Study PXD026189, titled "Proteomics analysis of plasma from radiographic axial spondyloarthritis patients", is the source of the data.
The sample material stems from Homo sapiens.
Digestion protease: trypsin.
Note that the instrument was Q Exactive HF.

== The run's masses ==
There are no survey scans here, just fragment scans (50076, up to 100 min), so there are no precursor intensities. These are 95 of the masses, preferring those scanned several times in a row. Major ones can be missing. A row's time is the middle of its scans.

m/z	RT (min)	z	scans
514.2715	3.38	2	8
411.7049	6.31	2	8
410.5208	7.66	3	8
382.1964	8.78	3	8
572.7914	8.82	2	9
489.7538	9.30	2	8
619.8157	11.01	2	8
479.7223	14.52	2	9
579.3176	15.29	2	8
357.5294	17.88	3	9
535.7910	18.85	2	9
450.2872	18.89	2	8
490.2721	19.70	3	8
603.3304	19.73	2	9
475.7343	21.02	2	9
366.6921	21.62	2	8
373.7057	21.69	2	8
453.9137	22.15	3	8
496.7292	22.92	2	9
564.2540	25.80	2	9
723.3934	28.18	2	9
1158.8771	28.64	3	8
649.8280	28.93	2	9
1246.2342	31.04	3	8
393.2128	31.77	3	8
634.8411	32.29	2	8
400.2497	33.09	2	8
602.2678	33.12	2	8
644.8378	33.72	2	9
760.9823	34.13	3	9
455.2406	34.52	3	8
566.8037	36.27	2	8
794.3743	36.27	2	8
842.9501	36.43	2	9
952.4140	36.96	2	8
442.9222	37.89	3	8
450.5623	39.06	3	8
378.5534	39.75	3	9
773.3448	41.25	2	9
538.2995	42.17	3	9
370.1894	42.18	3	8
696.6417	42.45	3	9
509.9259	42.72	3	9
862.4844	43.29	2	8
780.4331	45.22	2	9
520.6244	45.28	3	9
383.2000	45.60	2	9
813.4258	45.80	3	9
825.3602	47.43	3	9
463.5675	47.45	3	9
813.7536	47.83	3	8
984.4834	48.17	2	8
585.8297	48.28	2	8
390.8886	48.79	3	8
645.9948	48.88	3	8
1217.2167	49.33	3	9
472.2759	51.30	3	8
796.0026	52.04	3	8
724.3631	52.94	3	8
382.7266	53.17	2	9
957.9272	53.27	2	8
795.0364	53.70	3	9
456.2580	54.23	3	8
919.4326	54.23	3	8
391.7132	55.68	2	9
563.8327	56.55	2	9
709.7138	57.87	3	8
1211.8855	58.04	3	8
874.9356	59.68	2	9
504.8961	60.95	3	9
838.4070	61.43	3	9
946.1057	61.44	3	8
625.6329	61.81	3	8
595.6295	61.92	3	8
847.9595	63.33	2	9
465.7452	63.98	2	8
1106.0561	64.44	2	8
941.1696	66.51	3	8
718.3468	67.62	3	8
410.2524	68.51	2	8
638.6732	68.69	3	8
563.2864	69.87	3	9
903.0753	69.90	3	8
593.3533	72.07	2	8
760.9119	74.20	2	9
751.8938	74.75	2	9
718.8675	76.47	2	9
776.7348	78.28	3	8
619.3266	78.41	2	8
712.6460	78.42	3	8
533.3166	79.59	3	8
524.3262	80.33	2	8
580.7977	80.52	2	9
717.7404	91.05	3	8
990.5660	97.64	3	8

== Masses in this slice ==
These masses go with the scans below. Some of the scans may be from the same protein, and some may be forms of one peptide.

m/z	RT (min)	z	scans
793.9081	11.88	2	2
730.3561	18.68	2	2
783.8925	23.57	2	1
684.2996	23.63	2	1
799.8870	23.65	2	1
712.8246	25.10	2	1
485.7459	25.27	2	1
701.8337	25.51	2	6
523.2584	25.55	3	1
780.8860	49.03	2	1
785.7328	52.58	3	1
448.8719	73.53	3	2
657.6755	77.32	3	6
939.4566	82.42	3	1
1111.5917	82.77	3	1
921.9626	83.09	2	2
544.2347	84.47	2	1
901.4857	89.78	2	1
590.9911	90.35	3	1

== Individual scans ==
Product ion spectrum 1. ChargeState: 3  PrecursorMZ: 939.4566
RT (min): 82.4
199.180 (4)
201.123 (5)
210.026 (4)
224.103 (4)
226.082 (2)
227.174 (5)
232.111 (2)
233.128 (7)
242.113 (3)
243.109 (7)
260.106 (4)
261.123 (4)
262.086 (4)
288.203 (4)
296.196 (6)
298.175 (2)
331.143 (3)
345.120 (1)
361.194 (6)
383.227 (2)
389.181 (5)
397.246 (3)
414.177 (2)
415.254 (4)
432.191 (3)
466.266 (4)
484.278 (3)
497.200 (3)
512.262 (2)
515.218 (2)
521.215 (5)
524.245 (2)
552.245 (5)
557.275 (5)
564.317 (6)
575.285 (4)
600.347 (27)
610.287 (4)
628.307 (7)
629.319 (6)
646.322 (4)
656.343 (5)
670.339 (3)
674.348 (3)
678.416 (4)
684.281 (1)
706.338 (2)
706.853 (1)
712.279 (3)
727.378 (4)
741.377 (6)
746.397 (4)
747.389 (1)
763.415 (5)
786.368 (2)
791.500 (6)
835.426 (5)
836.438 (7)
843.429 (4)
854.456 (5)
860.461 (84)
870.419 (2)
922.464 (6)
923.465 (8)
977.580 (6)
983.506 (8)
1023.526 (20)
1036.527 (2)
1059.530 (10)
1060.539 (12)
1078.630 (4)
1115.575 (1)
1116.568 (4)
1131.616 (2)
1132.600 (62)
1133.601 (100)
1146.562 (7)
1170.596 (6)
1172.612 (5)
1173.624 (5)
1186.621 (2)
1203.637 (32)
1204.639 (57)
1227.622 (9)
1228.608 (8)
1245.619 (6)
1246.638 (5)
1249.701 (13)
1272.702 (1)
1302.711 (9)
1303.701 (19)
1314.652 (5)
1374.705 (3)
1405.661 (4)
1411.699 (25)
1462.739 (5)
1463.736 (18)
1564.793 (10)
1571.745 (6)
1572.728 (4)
Peak annotations: [(860.46, "y7"), (600.35, "y5"), (1411.70, "y12"), (1023.53, "y8"), (1227.62, "y10"), (983.51, "b9"), (1228.61, "b11-NH3"), (836.44, "b8-H2O"), (1146.56, "b10"), (1170.60, "y9"), (1245.62, "b11"), (741.38, "b7"), (1571.75, "y13"), (227.17, "b2"), (763.42, "y6"), (389.18, "internal PSGF"), (1314.65, "y11"), (552.25, "internal PSGFY"), (854.46, "b8"), (1405.66, "b12"), (746.40, "y6-NH3"), (224.10, "internal PSG-H2O"), (466.27, "b4-H2O"), (199.18, "a2"), (843.43, "y7-NH3"), (1572.73, "b14-NH3"), (484.28, "b4"), (670.34, "b6"), (242.11, "internal PSG"), (786.37, "y13++"), (512.26, "y8++"), (345.12, "internal C[+57.0215]PS")]
Best hit: LLQEGQ[+0.9840]ALEYVC[+57.0215]PSGFYPYPVQTR
Match confidence: 0.95
From: Complement factor B (CFB, P00751)

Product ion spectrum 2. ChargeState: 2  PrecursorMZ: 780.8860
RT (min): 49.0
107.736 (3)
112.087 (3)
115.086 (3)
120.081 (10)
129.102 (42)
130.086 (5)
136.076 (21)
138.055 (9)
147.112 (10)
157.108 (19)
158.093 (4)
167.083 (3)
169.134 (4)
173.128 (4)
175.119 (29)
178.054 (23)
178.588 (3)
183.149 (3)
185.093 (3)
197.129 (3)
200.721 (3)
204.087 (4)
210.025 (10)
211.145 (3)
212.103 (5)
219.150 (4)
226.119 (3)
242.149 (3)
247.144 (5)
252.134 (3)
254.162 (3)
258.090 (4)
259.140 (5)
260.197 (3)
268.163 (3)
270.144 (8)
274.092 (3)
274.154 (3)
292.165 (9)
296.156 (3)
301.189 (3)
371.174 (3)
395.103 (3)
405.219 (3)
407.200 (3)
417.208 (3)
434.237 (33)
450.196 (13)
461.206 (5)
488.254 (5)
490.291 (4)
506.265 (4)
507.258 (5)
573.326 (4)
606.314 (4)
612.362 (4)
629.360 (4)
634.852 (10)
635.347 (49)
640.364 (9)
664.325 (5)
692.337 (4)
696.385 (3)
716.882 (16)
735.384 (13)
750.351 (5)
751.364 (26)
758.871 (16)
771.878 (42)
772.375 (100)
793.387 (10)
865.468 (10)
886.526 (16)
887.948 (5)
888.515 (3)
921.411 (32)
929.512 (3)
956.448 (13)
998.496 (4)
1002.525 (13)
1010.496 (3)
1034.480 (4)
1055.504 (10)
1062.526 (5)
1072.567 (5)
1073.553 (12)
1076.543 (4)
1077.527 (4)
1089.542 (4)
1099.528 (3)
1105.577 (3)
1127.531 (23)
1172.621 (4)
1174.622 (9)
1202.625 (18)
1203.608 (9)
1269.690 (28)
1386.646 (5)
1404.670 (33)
Peak annotations: [(772.38, "prec-NH3++"), (771.88, "prec-H2O++"), (434.24, "y4"), (1404.67, "y12"), (921.41, "y8"), (175.12, "y1"), (1127.53, "b9"), (157.11, "y1-H2O"), (640.36, "b5"), (461.21, "y8++"), (664.33, "y6"), (1386.65, "b12"), (259.14, "y2-NH3"), (1034.48, "y9"), (998.50, "b8"), (612.36, "a5"), (158.09, "y1-NH3"), (371.17, "internal PIC[+57.0215]"), (417.21, "y4-NH3"), (254.16, "b2"), (112.09, "R-NH3 immonium")]
Best hit: RPIC[+57.0215]LPC[+57.0215]TEGTTR
Match confidence: 0.99
From: Complement factor B (CFB, P00751)

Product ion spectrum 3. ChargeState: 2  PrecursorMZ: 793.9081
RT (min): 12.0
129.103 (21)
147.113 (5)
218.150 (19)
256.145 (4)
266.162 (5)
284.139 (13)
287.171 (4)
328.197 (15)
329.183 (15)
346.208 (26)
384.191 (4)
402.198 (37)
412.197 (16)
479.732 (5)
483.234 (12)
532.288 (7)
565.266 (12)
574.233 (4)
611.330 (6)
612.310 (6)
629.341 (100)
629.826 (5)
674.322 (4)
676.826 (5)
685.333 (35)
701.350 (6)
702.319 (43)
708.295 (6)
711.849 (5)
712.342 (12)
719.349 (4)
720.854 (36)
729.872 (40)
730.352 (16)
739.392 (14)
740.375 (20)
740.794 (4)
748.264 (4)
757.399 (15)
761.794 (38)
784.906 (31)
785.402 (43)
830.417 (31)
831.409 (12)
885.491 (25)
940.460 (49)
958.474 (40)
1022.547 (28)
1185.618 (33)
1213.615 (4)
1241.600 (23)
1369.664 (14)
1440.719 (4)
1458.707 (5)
Peak annotations: [(629.34, "y5"), (940.46, "b8-H2O"), (702.32, "b6"), (785.40, "prec-NH3++"), (958.47, "b8"), (402.20, "b4"), (720.85, "b12++"), (685.33, "b11++"), (1185.62, "y9"), (830.42, "b7"), (784.91, "prec-H2O++"), (1022.55, "y8"), (346.21, "y3"), (885.49, "y7"), (1241.60, "b10"), (129.10, "y1-H2O"), (740.38, "y6-NH3"), (218.15, "y2"), (412.20, "internal QPW"), (328.20, "y3-H2O"), (329.18, "y3-NH3"), (757.40, "y6"), (1369.66, "b11"), (284.14, "internal PW"), (712.34, "b12-NH3++"), (565.27, "b5"), (483.23, "internal PWQA"), (532.29, "y4"), (701.35, "y11++"), (612.31, "y5-NH3"), (711.85, "b12-H2O++"), (147.11, "y1"), (1458.71, "y12"), (266.16, "internal HK"), (676.83, "b11-NH3++"), (256.15, "internal PW-CO"), (1440.72, "b12"), (1213.62, "a10"), (674.32, "a6"), (287.17, "b3"), (384.19, "b4-H2O")]
Best hit: KGTDYHKQPWQAK
Match confidence: 0.99
From: Complement factor B (CFB, P00751)

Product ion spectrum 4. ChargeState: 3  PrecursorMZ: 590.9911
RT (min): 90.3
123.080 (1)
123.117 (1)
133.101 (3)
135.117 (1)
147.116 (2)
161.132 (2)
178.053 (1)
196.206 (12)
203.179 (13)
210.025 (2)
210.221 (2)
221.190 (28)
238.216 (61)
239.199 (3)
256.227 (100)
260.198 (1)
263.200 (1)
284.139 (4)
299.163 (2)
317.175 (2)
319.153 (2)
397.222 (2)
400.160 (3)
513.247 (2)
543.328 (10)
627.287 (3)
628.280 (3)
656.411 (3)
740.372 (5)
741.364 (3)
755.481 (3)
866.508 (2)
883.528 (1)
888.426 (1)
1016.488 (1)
Peak annotations: [(543.33, "y4"), (400.16, "b3"), (741.36, "b6"), (755.48, "y6"), (656.41, "y5"), (628.28, "b5"), (513.25, "b4"), (866.51, "y7-NH3"), (1016.49, "b8"), (260.20, "y2"), (883.53, "y7"), (888.43, "b7")]
Best hit: DFHIN[+0.9840]LFQVLPWLK
Match confidence: 0.55
Not ruled out: DFHINLFQ[+0.9840]VLPWLK (confidence 0.15)
From: Complement factor B (CFB, P00751), if the peptide is right

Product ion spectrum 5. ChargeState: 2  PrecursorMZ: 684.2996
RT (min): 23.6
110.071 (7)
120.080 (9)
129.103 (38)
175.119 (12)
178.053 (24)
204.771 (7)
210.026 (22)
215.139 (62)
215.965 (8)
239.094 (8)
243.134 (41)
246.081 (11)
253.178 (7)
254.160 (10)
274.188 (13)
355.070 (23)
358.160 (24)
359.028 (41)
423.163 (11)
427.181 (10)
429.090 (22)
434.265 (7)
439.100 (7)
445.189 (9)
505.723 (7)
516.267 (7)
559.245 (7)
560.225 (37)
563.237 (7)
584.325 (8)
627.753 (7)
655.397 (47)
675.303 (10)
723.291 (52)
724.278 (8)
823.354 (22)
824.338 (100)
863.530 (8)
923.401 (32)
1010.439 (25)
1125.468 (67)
Peak annotations: none made
Best hit: no reliable match

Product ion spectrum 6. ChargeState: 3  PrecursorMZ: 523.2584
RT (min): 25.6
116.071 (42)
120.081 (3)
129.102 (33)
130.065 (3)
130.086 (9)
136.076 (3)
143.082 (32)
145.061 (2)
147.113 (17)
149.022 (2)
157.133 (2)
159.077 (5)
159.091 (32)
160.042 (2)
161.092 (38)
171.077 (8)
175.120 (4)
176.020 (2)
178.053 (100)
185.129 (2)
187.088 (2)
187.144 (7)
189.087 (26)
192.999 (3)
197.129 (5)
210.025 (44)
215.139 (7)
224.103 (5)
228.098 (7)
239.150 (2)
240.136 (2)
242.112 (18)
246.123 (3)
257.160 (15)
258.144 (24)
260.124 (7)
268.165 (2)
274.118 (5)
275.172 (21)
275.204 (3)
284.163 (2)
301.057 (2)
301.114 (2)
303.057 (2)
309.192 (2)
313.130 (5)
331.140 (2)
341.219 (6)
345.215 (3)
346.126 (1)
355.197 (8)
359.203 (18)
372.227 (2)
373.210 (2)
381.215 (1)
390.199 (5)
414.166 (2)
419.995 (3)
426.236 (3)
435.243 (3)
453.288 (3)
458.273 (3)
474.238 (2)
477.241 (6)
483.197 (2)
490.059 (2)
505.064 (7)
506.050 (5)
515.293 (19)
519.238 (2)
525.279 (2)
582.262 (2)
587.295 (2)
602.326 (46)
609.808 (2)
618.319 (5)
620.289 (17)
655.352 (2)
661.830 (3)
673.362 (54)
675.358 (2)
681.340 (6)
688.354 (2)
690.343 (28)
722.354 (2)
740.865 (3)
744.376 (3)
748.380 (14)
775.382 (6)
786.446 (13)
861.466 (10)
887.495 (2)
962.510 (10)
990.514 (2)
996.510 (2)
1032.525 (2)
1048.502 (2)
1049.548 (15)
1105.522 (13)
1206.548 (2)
Peak annotations: [(161.09, "a2"), (129.10, "y1-H2O"), (159.09, "W immonium"), (690.34, "y12++"), (189.09, "b2"), (258.14, "y2-NH3"), (275.17, "y2"), (620.29, "y5"), (147.11, "y1"), (257.16, "y2-H2O"), (1049.55, "y9"), (748.38, "y6"), (962.51, "y8"), (861.47, "y7"), (130.09, "y1-NH3"), (171.08, "b2-H2O"), (228.10, "b3-H2O"), (260.12, "y4++"), (681.34, "y12-H2O++"), (313.13, "internal GSW-H2O"), (390.20, "y3"), (618.32, "y10++"), (661.83, "y11++"), (740.87, "y13++"), (519.24, "y4"), (187.09, "y3-NH3++"), (525.28, "y9++"), (609.81, "y10-NH3++"), (1032.53, "y9-NH3"), (331.14, "internal GSW"), (346.13, "internal TQ[+0.9840]D")]
Best hit: STGSWSTLKTQ[+0.9840]DQK
Match confidence: 0.99
From: Complement factor B (CFB, P00751)

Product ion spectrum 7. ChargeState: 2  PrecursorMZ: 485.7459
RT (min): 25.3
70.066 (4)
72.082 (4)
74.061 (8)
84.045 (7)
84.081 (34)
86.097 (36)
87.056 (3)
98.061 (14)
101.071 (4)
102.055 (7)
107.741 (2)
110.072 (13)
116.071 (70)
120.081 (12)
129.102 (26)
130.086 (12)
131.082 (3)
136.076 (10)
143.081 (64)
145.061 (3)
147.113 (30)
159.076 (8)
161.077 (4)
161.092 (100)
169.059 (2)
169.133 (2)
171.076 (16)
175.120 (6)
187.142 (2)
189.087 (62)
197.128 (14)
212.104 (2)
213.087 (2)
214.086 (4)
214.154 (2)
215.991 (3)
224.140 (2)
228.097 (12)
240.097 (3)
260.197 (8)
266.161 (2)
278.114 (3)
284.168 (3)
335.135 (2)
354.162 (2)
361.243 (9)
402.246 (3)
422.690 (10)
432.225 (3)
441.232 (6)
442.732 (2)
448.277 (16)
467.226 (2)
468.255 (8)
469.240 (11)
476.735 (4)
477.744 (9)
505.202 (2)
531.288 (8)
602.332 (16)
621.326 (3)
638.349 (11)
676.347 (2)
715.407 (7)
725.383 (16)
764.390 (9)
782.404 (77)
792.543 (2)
Peak annotations: [(161.09, "a2"), (782.40, "y7"), (189.09, "b2"), (86.10, "L/I immonium"), (84.08, "K-NH3 immonium"), (147.11, "y1"), (129.10, "y1-H2O"), (171.08, "b2-H2O"), (448.28, "y4"), (725.38, "y6"), (228.10, "b3-H2O"), (130.09, "y1-NH3"), (638.35, "y5"), (764.39, "y7-H2O"), (361.24, "y3"), (260.20, "y2"), (159.08, "internal TG"), (74.06, "T immonium"), (476.74, "prec-H2O++"), (145.06, "internal GS"), (621.33, "y5-NH3"), (278.11, "internal SW[+3.9949]"), (131.08, "internal TG-CO"), (505.20, "b5-H2O"), (335.14, "internal GSW[+3.9949]")]
Best hit: STGSW[+3.9949]STLK
Match confidence: 0.90
From: Complement factor B (CFB, P00751)

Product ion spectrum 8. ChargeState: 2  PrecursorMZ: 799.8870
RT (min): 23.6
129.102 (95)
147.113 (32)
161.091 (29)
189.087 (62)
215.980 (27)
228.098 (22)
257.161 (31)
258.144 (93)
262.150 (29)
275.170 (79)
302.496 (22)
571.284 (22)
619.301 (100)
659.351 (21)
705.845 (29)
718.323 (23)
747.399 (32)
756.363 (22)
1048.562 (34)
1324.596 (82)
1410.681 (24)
Relative to scan 6, the neutral mass is about 31.01 Da heavier. The peaks in common include scan 6's b2, y1 and y2. Shifted by that mass, divided by the ion's charge: scan 6's y12++ to 705.85, y13++ to 756.36.
Peak annotations: [(619.30, "y5"), (129.10, "y1-H2O"), (258.14, "y2-NH3"), (1324.60, "b12"), (275.17, "y2"), (189.09, "b2"), (1048.56, "y9"), (147.11, "y1"), (747.40, "y6"), (257.16, "y2-H2O"), (161.09, "a2"), (705.85, "y12++"), (1410.68, "y12"), (718.32, "b13-NH3++"), (228.10, "b3-H2O"), (756.36, "y13++")]
Best hit: STGSW[+31.9898]STLKTQDQK
Match confidence: 0.85
From: Complement factor B (CFB, P00751)

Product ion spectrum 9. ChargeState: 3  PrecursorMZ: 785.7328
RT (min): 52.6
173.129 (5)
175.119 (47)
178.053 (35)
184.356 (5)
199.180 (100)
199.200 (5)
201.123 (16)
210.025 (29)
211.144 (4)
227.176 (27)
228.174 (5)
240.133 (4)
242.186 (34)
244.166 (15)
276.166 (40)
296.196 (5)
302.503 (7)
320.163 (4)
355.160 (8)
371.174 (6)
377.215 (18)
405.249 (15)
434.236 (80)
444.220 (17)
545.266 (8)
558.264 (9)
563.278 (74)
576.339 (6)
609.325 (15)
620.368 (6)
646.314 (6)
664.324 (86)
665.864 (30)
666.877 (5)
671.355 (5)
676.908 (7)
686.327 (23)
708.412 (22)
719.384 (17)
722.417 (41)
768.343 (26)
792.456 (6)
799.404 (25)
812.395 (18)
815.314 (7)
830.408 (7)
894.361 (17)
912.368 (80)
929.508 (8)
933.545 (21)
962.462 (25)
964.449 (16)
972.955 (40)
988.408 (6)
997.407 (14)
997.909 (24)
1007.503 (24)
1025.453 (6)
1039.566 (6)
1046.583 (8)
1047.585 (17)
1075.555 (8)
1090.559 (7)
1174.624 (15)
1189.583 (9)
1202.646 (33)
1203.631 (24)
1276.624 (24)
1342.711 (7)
Against scan 2, this peptide measures about 794.42 Da heavier. Shared peaks include that scan's y1, y4 and y6.
Peak annotations: [(664.32, "y6"), (912.37, "y8"), (434.24, "y4"), (563.28, "y5"), (175.12, "y1"), (722.42, "b12++"), (276.17, "y2"), (242.19, "b2"), (665.86, "b11++"), (377.22, "y3"), (894.36, "y8-H2O"), (405.25, "b3"), (545.27, "y5-H2O"), (815.31, "y7"), (371.17, "internal PIC[+57.0215]"), (1025.45, "y9"), (646.31, "y6-H2O"), (211.14, "internal PI")]
Best hit: LKYGQTIRPIC[+57.0215]LPC[+47.9847]TEGTTR
Match confidence: 0.90
From: Complement factor B (CFB, P00751)

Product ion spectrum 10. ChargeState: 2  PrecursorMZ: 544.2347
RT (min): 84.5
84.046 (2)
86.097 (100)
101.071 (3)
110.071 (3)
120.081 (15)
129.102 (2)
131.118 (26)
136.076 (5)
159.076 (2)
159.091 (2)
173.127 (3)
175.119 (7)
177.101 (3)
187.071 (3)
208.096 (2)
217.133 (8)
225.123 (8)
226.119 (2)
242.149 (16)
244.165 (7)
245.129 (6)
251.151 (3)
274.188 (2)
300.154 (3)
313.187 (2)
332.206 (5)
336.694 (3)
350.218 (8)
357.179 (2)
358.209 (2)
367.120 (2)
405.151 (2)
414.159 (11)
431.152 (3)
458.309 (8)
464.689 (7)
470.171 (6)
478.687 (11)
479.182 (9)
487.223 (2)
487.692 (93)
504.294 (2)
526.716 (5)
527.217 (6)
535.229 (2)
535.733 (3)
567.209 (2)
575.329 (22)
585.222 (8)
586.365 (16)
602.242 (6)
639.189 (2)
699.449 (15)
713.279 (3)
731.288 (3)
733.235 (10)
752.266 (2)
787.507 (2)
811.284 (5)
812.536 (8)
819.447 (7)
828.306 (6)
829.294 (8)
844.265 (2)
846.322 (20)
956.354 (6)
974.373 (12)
Peak annotations: [(86.10, "L/I immonium"), (846.32, "y7"), (242.15, "b2"), (120.08, "F immonium"), (974.37, "y8"), (225.12, "b2-NH3"), (602.24, "y5"), (828.31, "y7-H2O"), (956.35, "b8"), (731.29, "y6"), (535.73, "prec-H2O++ 13C"), (713.28, "y6-H2O"), (101.07, "Q immonium"), (639.19, "b5"), (357.18, "b3"), (535.23, "prec-H2O++"), (752.27, "b6")]
Best hit: LQDEDLGFL with a calcium ion in place of two protons (+37.947 Da) (unlocalised)
Match confidence: 0.90
From: Complement factor B (CFB, P00751)

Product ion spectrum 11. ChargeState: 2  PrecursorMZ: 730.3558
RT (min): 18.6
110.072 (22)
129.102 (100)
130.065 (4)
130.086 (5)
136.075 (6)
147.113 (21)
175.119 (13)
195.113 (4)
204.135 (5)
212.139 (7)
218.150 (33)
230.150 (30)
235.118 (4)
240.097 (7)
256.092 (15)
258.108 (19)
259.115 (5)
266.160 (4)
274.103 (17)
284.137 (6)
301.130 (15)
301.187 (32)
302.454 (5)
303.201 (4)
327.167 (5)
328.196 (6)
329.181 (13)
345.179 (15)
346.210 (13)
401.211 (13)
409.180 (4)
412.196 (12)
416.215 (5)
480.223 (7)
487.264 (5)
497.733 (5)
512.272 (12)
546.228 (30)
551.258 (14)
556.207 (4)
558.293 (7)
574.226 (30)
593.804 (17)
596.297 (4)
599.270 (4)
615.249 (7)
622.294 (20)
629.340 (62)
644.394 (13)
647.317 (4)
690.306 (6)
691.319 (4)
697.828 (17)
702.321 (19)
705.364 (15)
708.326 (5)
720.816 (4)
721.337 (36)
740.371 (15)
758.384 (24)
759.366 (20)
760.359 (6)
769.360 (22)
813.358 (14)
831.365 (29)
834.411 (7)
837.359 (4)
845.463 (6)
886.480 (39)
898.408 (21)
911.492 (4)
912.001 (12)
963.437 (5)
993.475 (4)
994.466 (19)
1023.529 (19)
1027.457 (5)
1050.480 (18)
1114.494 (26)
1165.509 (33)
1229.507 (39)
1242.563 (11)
Compared with scan 3, the neutral mass is about 127.10 Da lighter. Shared peaks include scan 3's y1, y2, y3 and y5. Moved by the same mass: that scan's b8 to 831.37 (b7 here), b10 to 1114.49 (b9 here), b11 to 1242.56 (b10 here), y7 to 758.38 (y6 here).
Peak annotations: [(129.10, "y1-H2O"), (629.34, "y5"), (886.48, "y7"), (218.15, "y2"), (546.23, "a5"), (574.23, "b5"), (831.37, "b7"), (1114.49, "b9"), (758.38, "y6"), (110.07, "H immonium"), (147.11, "y1"), (1023.53, "y8"), (702.32, "b6"), (593.80, "y9++"), (274.10, "b3"), (256.09, "b3-H2O"), (813.36, "b7-H2O"), (329.18, "y3-NH3"), (346.21, "y3"), (512.27, "y8++"), (412.20, "internal PWQ"), (1242.56, "b10"), (136.08, "Y immonium"), (328.20, "y3-H2O"), (130.09, "y1-NH3")]
Best hit: GTDYHKQ[+0.9840]PWQAK
Match confidence: 0.99
From: Complement factor B (CFB, P00751)

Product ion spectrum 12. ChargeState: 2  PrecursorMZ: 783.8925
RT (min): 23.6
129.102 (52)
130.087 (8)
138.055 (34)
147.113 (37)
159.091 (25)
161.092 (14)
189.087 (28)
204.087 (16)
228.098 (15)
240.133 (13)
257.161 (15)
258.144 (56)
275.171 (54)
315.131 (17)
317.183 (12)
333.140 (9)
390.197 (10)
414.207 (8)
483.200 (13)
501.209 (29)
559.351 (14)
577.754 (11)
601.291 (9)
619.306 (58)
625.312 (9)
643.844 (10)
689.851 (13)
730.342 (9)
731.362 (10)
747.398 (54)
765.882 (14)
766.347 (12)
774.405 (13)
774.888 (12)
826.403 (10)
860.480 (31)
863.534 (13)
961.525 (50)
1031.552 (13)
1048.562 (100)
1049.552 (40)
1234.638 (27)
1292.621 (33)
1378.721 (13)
Relative to scan 6, this peptide measures about 0.98 Da lighter. Shared peaks include that scan's b2, y1, y2 and y3. Shifted by that mass: that scan's y5 to 619.31, y6 to 747.40, y7 to 860.48, y8 to 961.53, y9 to 1048.56.
Peak annotations: [(1048.56, "y9"), (619.31, "y5"), (258.14, "y2-NH3"), (275.17, "y2"), (747.40, "y6"), (129.10, "y1-H2O"), (961.53, "y8"), (147.11, "y1"), (1292.62, "b12"), (860.48, "y7"), (501.21, "b5-H2O"), (189.09, "b2"), (1234.64, "y10"), (159.09, "W immonium"), (315.13, "b4-H2O"), (228.10, "b3-H2O"), (257.16, "y2-H2O"), (161.09, "a2"), (689.85, "y12++"), (774.89, "prec-H2O++"), (390.20, "y3"), (333.14, "b4"), (601.29, "y5-H2O"), (130.09, "y1-NH3")]
Best hit: STGSWSTLKTQDQK
Match confidence: 0.99
From: Complement factor B (CFB, P00751)

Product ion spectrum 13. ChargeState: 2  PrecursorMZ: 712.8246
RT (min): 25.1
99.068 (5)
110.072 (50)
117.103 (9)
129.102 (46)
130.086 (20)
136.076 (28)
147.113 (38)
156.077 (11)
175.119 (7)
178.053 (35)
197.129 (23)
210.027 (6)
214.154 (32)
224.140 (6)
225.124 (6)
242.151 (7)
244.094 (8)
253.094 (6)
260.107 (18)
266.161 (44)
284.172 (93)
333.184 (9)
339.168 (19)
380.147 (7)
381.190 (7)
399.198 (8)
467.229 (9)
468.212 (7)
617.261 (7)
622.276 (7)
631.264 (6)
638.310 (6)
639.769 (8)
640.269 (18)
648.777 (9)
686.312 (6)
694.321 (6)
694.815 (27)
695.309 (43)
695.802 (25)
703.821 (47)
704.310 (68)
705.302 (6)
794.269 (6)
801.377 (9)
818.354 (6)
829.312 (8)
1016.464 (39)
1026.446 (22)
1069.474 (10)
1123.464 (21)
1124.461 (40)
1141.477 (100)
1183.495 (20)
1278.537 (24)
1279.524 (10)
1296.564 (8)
Peak annotations: [(1141.48, "b9"), (284.17, "y2"), (704.31, "prec-NH3++"), (110.07, "H immonium"), (703.82, "prec-H2O++"), (129.10, "y1-H2O"), (266.16, "y2-H2O"), (1124.46, "b9-NH3"), (147.11, "y1"), (214.15, "a2"), (136.08, "Y immonium"), (1278.54, "b10"), (1026.45, "b8"), (1123.46, "b9-H2O"), (1183.50, "y9"), (130.09, "y1-NH3"), (339.17, "b3-NH3"), (399.20, "y3"), (639.77, "b10++"), (1296.56, "y10"), (381.19, "y3-H2O"), (242.15, "b2"), (224.14, "b2-H2O"), (631.26, "b10-NH3++"), (253.09, "internal DH"), (225.12, "b2-NH3")]
Best hit: QLNEINYEDHK with a sodium ion in place of a proton (+21.982 Da) (unlocalised)
Match confidence: 0.90
From: Complement factor B (CFB, P00751)

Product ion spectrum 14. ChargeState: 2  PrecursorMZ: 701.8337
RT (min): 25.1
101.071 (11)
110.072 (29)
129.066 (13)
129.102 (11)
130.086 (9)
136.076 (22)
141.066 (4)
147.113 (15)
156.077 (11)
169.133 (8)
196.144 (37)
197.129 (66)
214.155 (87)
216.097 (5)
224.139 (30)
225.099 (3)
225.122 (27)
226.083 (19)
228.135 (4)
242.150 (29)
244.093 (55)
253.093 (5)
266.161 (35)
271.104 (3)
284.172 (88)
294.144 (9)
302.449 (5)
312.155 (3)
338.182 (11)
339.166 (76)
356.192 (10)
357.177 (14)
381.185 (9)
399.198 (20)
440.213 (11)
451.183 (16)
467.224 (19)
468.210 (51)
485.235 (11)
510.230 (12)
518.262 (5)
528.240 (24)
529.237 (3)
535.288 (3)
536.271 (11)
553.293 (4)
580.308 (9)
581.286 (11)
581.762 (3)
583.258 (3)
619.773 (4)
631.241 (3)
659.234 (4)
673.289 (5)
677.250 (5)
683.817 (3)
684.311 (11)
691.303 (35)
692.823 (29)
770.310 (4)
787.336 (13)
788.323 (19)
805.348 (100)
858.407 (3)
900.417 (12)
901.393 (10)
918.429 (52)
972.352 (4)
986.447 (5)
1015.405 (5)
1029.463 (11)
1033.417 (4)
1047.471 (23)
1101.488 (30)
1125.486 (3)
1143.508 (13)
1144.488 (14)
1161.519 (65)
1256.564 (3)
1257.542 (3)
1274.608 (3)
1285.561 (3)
Compared with scan 13, the neutral mass is about 21.98 Da lighter. Recurring here: scan 13's b2, y1, y2 and y3. Shifted by that mass: that scan's b10 to 1256.56, y9 to 1161.52, y10 to 1274.61.
Peak annotations: [(805.35, "y6"), (284.17, "y2"), (214.16, "a2"), (339.17, "b3-NH3"), (1161.52, "y9"), (244.09, "internal NE"), (918.43, "y7"), (468.21, "b4-NH3"), (691.30, "y5"), (266.16, "y2-H2O"), (1101.49, "b9-H2O"), (224.14, "b2-H2O"), (692.82, "prec-H2O++"), (242.15, "b2"), (110.07, "H immonium"), (225.12, "b2-NH3"), (528.24, "y4"), (1047.47, "y8"), (136.08, "Y immonium"), (399.20, "y3"), (467.22, "b4-H2O"), (788.32, "y6-NH3"), (226.08, "internal NE-H2O"), (147.11, "y1"), (357.18, "internal LNE"), (1144.49, "y9-NH3"), (1143.51, "y9-H2O"), (787.34, "y6-H2O"), (510.23, "y4-H2O"), (900.42, "y7-H2O"), (129.10, "y1-H2O"), (101.07, "a1"), (338.18, "b3-H2O"), (485.24, "b4"), (1029.46, "y8-H2O"), (356.19, "b3"), (381.19, "y3-H2O"), (580.31, "b5-H2O"), (130.09, "y1-NH3"), (253.09, "internal DH"), (986.45, "b8-H2O"), (673.29, "y5-H2O"), (216.10, "internal NE-CO"), (619.77, "b10-H2O++"), (228.14, "internal LN"), (1256.56, "b10"), (1274.61, "y10"), (225.10, "internal DH-CO"), (858.41, "b7-NH3")]
Best hit: QLNEINYEDHK
Match confidence: 0.99
From: Complement factor B (CFB, P00751)

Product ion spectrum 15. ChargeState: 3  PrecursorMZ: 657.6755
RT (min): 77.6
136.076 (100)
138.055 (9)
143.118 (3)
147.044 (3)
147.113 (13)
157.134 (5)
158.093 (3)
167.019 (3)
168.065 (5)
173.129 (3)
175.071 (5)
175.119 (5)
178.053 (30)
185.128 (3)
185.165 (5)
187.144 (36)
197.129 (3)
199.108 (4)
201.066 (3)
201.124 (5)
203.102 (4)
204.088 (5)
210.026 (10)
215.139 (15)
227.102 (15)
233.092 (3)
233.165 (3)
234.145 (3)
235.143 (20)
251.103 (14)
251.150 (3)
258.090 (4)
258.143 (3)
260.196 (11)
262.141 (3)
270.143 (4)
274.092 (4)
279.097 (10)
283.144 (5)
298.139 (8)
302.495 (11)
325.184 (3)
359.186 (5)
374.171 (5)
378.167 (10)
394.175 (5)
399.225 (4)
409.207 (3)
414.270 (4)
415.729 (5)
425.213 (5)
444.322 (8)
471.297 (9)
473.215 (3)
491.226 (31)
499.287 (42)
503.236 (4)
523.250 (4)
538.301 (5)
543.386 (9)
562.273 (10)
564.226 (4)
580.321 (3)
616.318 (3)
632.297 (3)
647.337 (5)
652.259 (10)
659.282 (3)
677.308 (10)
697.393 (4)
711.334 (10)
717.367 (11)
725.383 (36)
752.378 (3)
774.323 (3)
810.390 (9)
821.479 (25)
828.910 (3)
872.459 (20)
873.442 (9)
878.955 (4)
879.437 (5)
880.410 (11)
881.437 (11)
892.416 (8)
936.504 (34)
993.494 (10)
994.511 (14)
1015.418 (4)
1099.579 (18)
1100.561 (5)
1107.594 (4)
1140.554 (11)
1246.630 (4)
Peak annotations: [(136.08, "Y immonium"), (499.29, "b5"), (725.38, "b7"), (187.14, "y3++"), (936.50, "y8"), (821.48, "y7"), (872.46, "b8"), (227.10, "internal PE"), (251.10, "internal YD-CO"), (147.11, "y1"), (260.20, "y2"), (652.26, "internal PEFYD"), (378.17, "internal YDV"), (279.10, "internal YD"), (543.39, "y5"), (444.32, "y4"), (157.13, "internal AL-CO"), (374.17, "internal PEF"), (199.11, "internal PE-CO"), (399.23, "internal DVAL"), (1246.63, "y10"), (258.14, "b2"), (185.13, "internal AL")]
Best hit: KEAGIPEFYDYDVALIK
Match confidence: 0.99
From: Complement factor B (CFB, P00751)

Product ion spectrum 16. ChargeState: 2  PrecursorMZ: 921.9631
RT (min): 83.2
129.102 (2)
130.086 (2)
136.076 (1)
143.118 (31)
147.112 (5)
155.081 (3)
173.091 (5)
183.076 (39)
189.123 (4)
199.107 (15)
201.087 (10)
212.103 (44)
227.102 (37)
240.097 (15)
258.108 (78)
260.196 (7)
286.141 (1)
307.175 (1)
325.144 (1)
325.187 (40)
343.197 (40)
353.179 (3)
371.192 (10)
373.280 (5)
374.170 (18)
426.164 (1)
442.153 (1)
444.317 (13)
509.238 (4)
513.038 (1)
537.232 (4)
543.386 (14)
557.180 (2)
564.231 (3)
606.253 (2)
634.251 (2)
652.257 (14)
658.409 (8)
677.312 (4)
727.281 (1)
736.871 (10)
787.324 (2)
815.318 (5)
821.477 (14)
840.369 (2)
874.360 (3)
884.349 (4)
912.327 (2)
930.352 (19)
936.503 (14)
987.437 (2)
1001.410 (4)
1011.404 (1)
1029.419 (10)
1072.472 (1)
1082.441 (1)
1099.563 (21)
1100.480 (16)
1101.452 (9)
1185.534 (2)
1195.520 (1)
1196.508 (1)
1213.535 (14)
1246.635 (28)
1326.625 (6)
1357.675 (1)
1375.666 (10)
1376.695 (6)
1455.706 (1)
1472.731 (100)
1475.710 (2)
Against scan 15, the neutral mass is about 128.09 Da lighter. Recurring here: that scan's y1, y2, y4, y5, y7, y8 and y10. Moved by the same mass: that scan's b5 to 371.19 (b4 here).
Peak annotations: [(1472.73, "y12"), (258.11, "b3"), (343.20, "a4"), (183.08, "b2-H2O"), (227.10, "internal PE"), (1246.64, "y10"), (1099.56, "y9"), (374.17, "internal PEF"), (199.11, "internal PE-CO"), (240.10, "b3-H2O"), (936.50, "y8"), (652.26, "internal PEFYD"), (543.39, "y5"), (821.48, "y7"), (444.32, "y4"), (201.09, "b2"), (736.87, "y12++"), (1375.67, "y11"), (371.19, "b4"), (658.41, "y6"), (260.20, "y2"), (815.32, "internal PEFYDY"), (173.09, "a2"), (147.11, "y1"), (373.28, "y3"), (537.23, "internal PEFY"), (353.18, "b4-H2O"), (129.10, "y1-H2O"), (130.09, "y1-NH3"), (1455.71, "y12-NH3"), (426.16, "internal FYD"), (1357.68, "y11-H2O"), (136.08, "Y immonium"), (286.14, "internal DVA")]
Best hit: EAGIPEFYDYDVALIK
Match confidence: 0.99
From: Complement factor B (CFB, P00751)

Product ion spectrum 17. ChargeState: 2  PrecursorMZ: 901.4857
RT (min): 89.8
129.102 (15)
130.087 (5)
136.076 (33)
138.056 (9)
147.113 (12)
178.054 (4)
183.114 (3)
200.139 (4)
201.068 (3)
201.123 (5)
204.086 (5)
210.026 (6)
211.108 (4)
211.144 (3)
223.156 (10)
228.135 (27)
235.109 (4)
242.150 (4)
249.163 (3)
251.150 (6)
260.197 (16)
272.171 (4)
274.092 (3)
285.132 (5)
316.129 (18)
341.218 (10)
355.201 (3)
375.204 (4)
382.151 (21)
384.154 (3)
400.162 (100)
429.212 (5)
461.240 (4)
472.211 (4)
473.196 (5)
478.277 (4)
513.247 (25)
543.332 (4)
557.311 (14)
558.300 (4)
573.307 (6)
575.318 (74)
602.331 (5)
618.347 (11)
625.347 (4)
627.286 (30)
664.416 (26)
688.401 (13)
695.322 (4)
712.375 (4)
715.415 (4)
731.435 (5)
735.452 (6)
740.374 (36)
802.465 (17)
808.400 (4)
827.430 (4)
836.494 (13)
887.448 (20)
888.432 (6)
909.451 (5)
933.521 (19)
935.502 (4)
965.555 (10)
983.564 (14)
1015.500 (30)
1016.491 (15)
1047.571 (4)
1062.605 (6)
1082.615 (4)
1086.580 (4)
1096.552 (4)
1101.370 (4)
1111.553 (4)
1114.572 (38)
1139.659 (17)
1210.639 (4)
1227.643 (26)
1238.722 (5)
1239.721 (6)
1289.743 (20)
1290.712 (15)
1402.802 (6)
Peak annotations: [(400.16, "b3"), (575.32, "y4"), (1114.57, "b9"), (740.37, "b6"), (1015.50, "b8"), (627.29, "b5"), (228.14, "internal IN"), (1227.64, "b10"), (513.25, "b4"), (382.15, "b3-H2O"), (887.45, "b7"), (1289.74, "y10"), (316.13, "internal PW[+31.9898]"), (260.20, "y2"), (129.10, "y1-H2O"), (557.31, "y4-H2O"), (688.40, "y5"), (147.11, "y1"), (341.22, "internal INL"), (223.16, "internal HI-CO"), (1402.80, "y11"), (251.15, "internal HI"), (1062.61, "y8"), (429.21, "internal LPW[+31.9898]"), (285.13, "internal FH"), (130.09, "y1-NH3"), (461.24, "y3-NH3"), (478.28, "internal HINL"), (200.14, "internal IN-CO"), (375.20, "internal NLF"), (712.38, "a6"), (1210.64, "b10-NH3"), (558.30, "y4-NH3"), (235.11, "a2"), (1086.58, "a9"), (1096.55, "b9-H2O"), (211.14, "internal LP")]
Best hit: DFHINLFQVLPW[+31.9898]LK
Match confidence: 0.90
From: Complement factor B (CFB, P00751)

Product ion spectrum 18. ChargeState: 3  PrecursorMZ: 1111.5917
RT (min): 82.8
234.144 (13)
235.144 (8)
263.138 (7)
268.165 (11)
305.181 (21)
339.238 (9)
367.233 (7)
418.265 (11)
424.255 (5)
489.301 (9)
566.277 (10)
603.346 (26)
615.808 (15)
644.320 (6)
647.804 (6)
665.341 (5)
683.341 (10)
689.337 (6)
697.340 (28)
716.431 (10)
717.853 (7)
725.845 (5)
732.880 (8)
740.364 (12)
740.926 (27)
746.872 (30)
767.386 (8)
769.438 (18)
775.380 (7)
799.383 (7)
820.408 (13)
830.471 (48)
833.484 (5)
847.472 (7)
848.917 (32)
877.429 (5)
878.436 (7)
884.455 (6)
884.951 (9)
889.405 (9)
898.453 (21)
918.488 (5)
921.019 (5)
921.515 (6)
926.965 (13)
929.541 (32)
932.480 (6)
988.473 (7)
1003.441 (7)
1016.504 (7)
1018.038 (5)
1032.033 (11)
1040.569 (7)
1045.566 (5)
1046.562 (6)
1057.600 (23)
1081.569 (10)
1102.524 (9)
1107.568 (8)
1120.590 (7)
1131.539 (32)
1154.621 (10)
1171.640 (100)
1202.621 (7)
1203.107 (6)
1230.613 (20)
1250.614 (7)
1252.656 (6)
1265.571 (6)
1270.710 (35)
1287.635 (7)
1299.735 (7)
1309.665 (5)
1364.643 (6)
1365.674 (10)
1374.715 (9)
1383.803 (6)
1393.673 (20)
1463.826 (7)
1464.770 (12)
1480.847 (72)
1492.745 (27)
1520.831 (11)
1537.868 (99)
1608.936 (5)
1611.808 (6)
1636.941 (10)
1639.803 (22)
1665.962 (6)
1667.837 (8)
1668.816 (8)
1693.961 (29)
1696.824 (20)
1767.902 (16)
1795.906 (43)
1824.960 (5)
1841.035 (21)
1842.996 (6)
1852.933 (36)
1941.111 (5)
Peak annotations: [(1171.64, "y11"), (1537.87, "y15"), (1480.85, "y14"), (830.47, "y8"), (1795.91, "b15"), (1852.93, "b16"), (1270.71, "y12"), (848.92, "b14++"), (1131.54, "b9"), (929.54, "y9"), (746.87, "b12++"), (1693.96, "y17"), (697.34, "b11++"), (740.93, "y14++"), (1492.75, "b12"), (603.35, "y6"), (1057.60, "y10"), (1639.80, "b13"), (898.45, "b15++"), (1841.04, "y18"), (305.18, "y3"), (1230.61, "b10"), (1696.82, "b14"), (1393.67, "b11"), (769.44, "y15++"), (1767.90, "a15"), (615.81, "b10++"), (926.97, "b16++"), (820.41, "b13++"), (234.14, "y2"), (740.36, "b6"), (418.27, "y4"), (1032.03, "b18++"), (268.17, "internal GPL"), (1520.83, "y15-NH3"), (1365.67, "a11"), (566.28, "b9++"), (716.43, "y7"), (1081.57, "b19++"), (1154.62, "y11-NH3"), (1636.94, "y16"), (489.30, "y5"), (235.14, "internal VY-CO"), (367.23, "internal VGPL"), (263.14, "internal VY"), (1040.57, "y10-NH3"), (1202.62, "b21++"), (1463.83, "y14-NH3"), (847.47, "y17++"), (1016.50, "b8"), (921.52, "y18++ 13C"), (1383.80, "y13"), (1611.81, "a13"), (424.26, "internal PLVN"), (921.02, "y18++")]
Best hit: KNPREDYLDVYVFGVGPLVNQVNINALASK
Match confidence: 0.99
From: Complement factor B (CFB, P00751)

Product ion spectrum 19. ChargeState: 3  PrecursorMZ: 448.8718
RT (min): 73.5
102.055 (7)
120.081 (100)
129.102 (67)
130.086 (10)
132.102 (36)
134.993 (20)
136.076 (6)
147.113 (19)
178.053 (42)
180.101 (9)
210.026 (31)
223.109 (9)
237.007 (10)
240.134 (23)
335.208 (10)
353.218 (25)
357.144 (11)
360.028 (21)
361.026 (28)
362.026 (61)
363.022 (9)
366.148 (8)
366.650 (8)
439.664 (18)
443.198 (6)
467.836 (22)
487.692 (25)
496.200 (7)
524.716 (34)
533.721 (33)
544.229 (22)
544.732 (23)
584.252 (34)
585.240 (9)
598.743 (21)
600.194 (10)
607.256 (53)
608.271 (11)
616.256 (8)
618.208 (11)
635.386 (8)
Peak annotations: [(120.08, "F immonium"), (607.26, "b10++"), (132.10, "y1"), (524.72, "b9-H2O++"), (533.72, "b9++"), (353.22, "b3-H2O"), (240.13, "b2-H2O"), (598.74, "b10-NH3++"), (439.66, "b7-H2O++"), (608.27, "y10++"), (102.06, "a1"), (496.20, "b8-H2O++"), (443.20, "prec-NH3+++")]
Best hit: EKLQDEDLGFL with a calcium ion in place of two protons (+37.947 Da) (unlocalised)
Match confidence: 0.30
From: Complement factor B (CFB, P00751), if the peptide is right

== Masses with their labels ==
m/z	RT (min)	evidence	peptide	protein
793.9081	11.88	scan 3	KGTDYHKQPWQAK	CFB
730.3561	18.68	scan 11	GTDYHKQ[+0.9840]PWQAK	CFB
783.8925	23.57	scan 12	STGSWSTLKTQDQK	CFB
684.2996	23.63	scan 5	unassigned	-
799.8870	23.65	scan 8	STGSW[+31.9898]STLKTQDQK	CFB
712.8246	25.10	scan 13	QLNEINYEDHK + a sodium ion in place of a proton (+21.982 Da) (site open)	CFB
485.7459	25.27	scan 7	STGSW[+3.9949]STLK	CFB
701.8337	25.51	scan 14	QLNEINYEDHK	CFB
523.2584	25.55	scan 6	STGSWSTLKTQ[+0.9840]DQK	CFB
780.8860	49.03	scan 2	RPIC[+57.0215]LPC[+57.0215]TEGTTR	CFB
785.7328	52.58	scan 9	LKYGQTIRPIC[+57.0215]LPC[+47.9847]TEGTTR	CFB
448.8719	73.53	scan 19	EKLQDEDLGFL plus a calcium ion in place of two protons (+37.947 Da), site not determined (only a guess)	CFB, if the peptide is right
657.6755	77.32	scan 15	KEAGIPEFYDYDVALIK	CFB
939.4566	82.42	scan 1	LLQEGQ[+0.9840]ALEYVC[+57.0215]PSGFYPYPVQTR	CFB
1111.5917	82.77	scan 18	KNPREDYLDVYVFGVGPLVNQVNINALASK	CFB
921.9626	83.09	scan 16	EAGIPEFYDYDVALIK	CFB
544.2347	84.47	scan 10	LQDEDLGFL, carrying a calcium ion in place of two protons (+37.947 Da) at an undetermined site	CFB
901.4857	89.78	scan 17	DFHINLFQVLPW[+31.9898]LK	CFB
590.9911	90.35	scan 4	DFHIN[+0.9840]LFQVLPWLK (uncertain)	CFB, if the peptide is right

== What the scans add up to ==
- Scans 1, 2, 3, 6, 7, 8, 9, 10, 11, 12, 13, 14, 15, 16, 17 and 18: 13 peptides of Complement factor B (CFB, P00751). These scans cover residues 51-74, 78-91, 338-348, 416-445, 486-498, 565-581, 586-605, 740-753 and 756-764 of its 764 residues. Scans 4 and 19 may belong here too.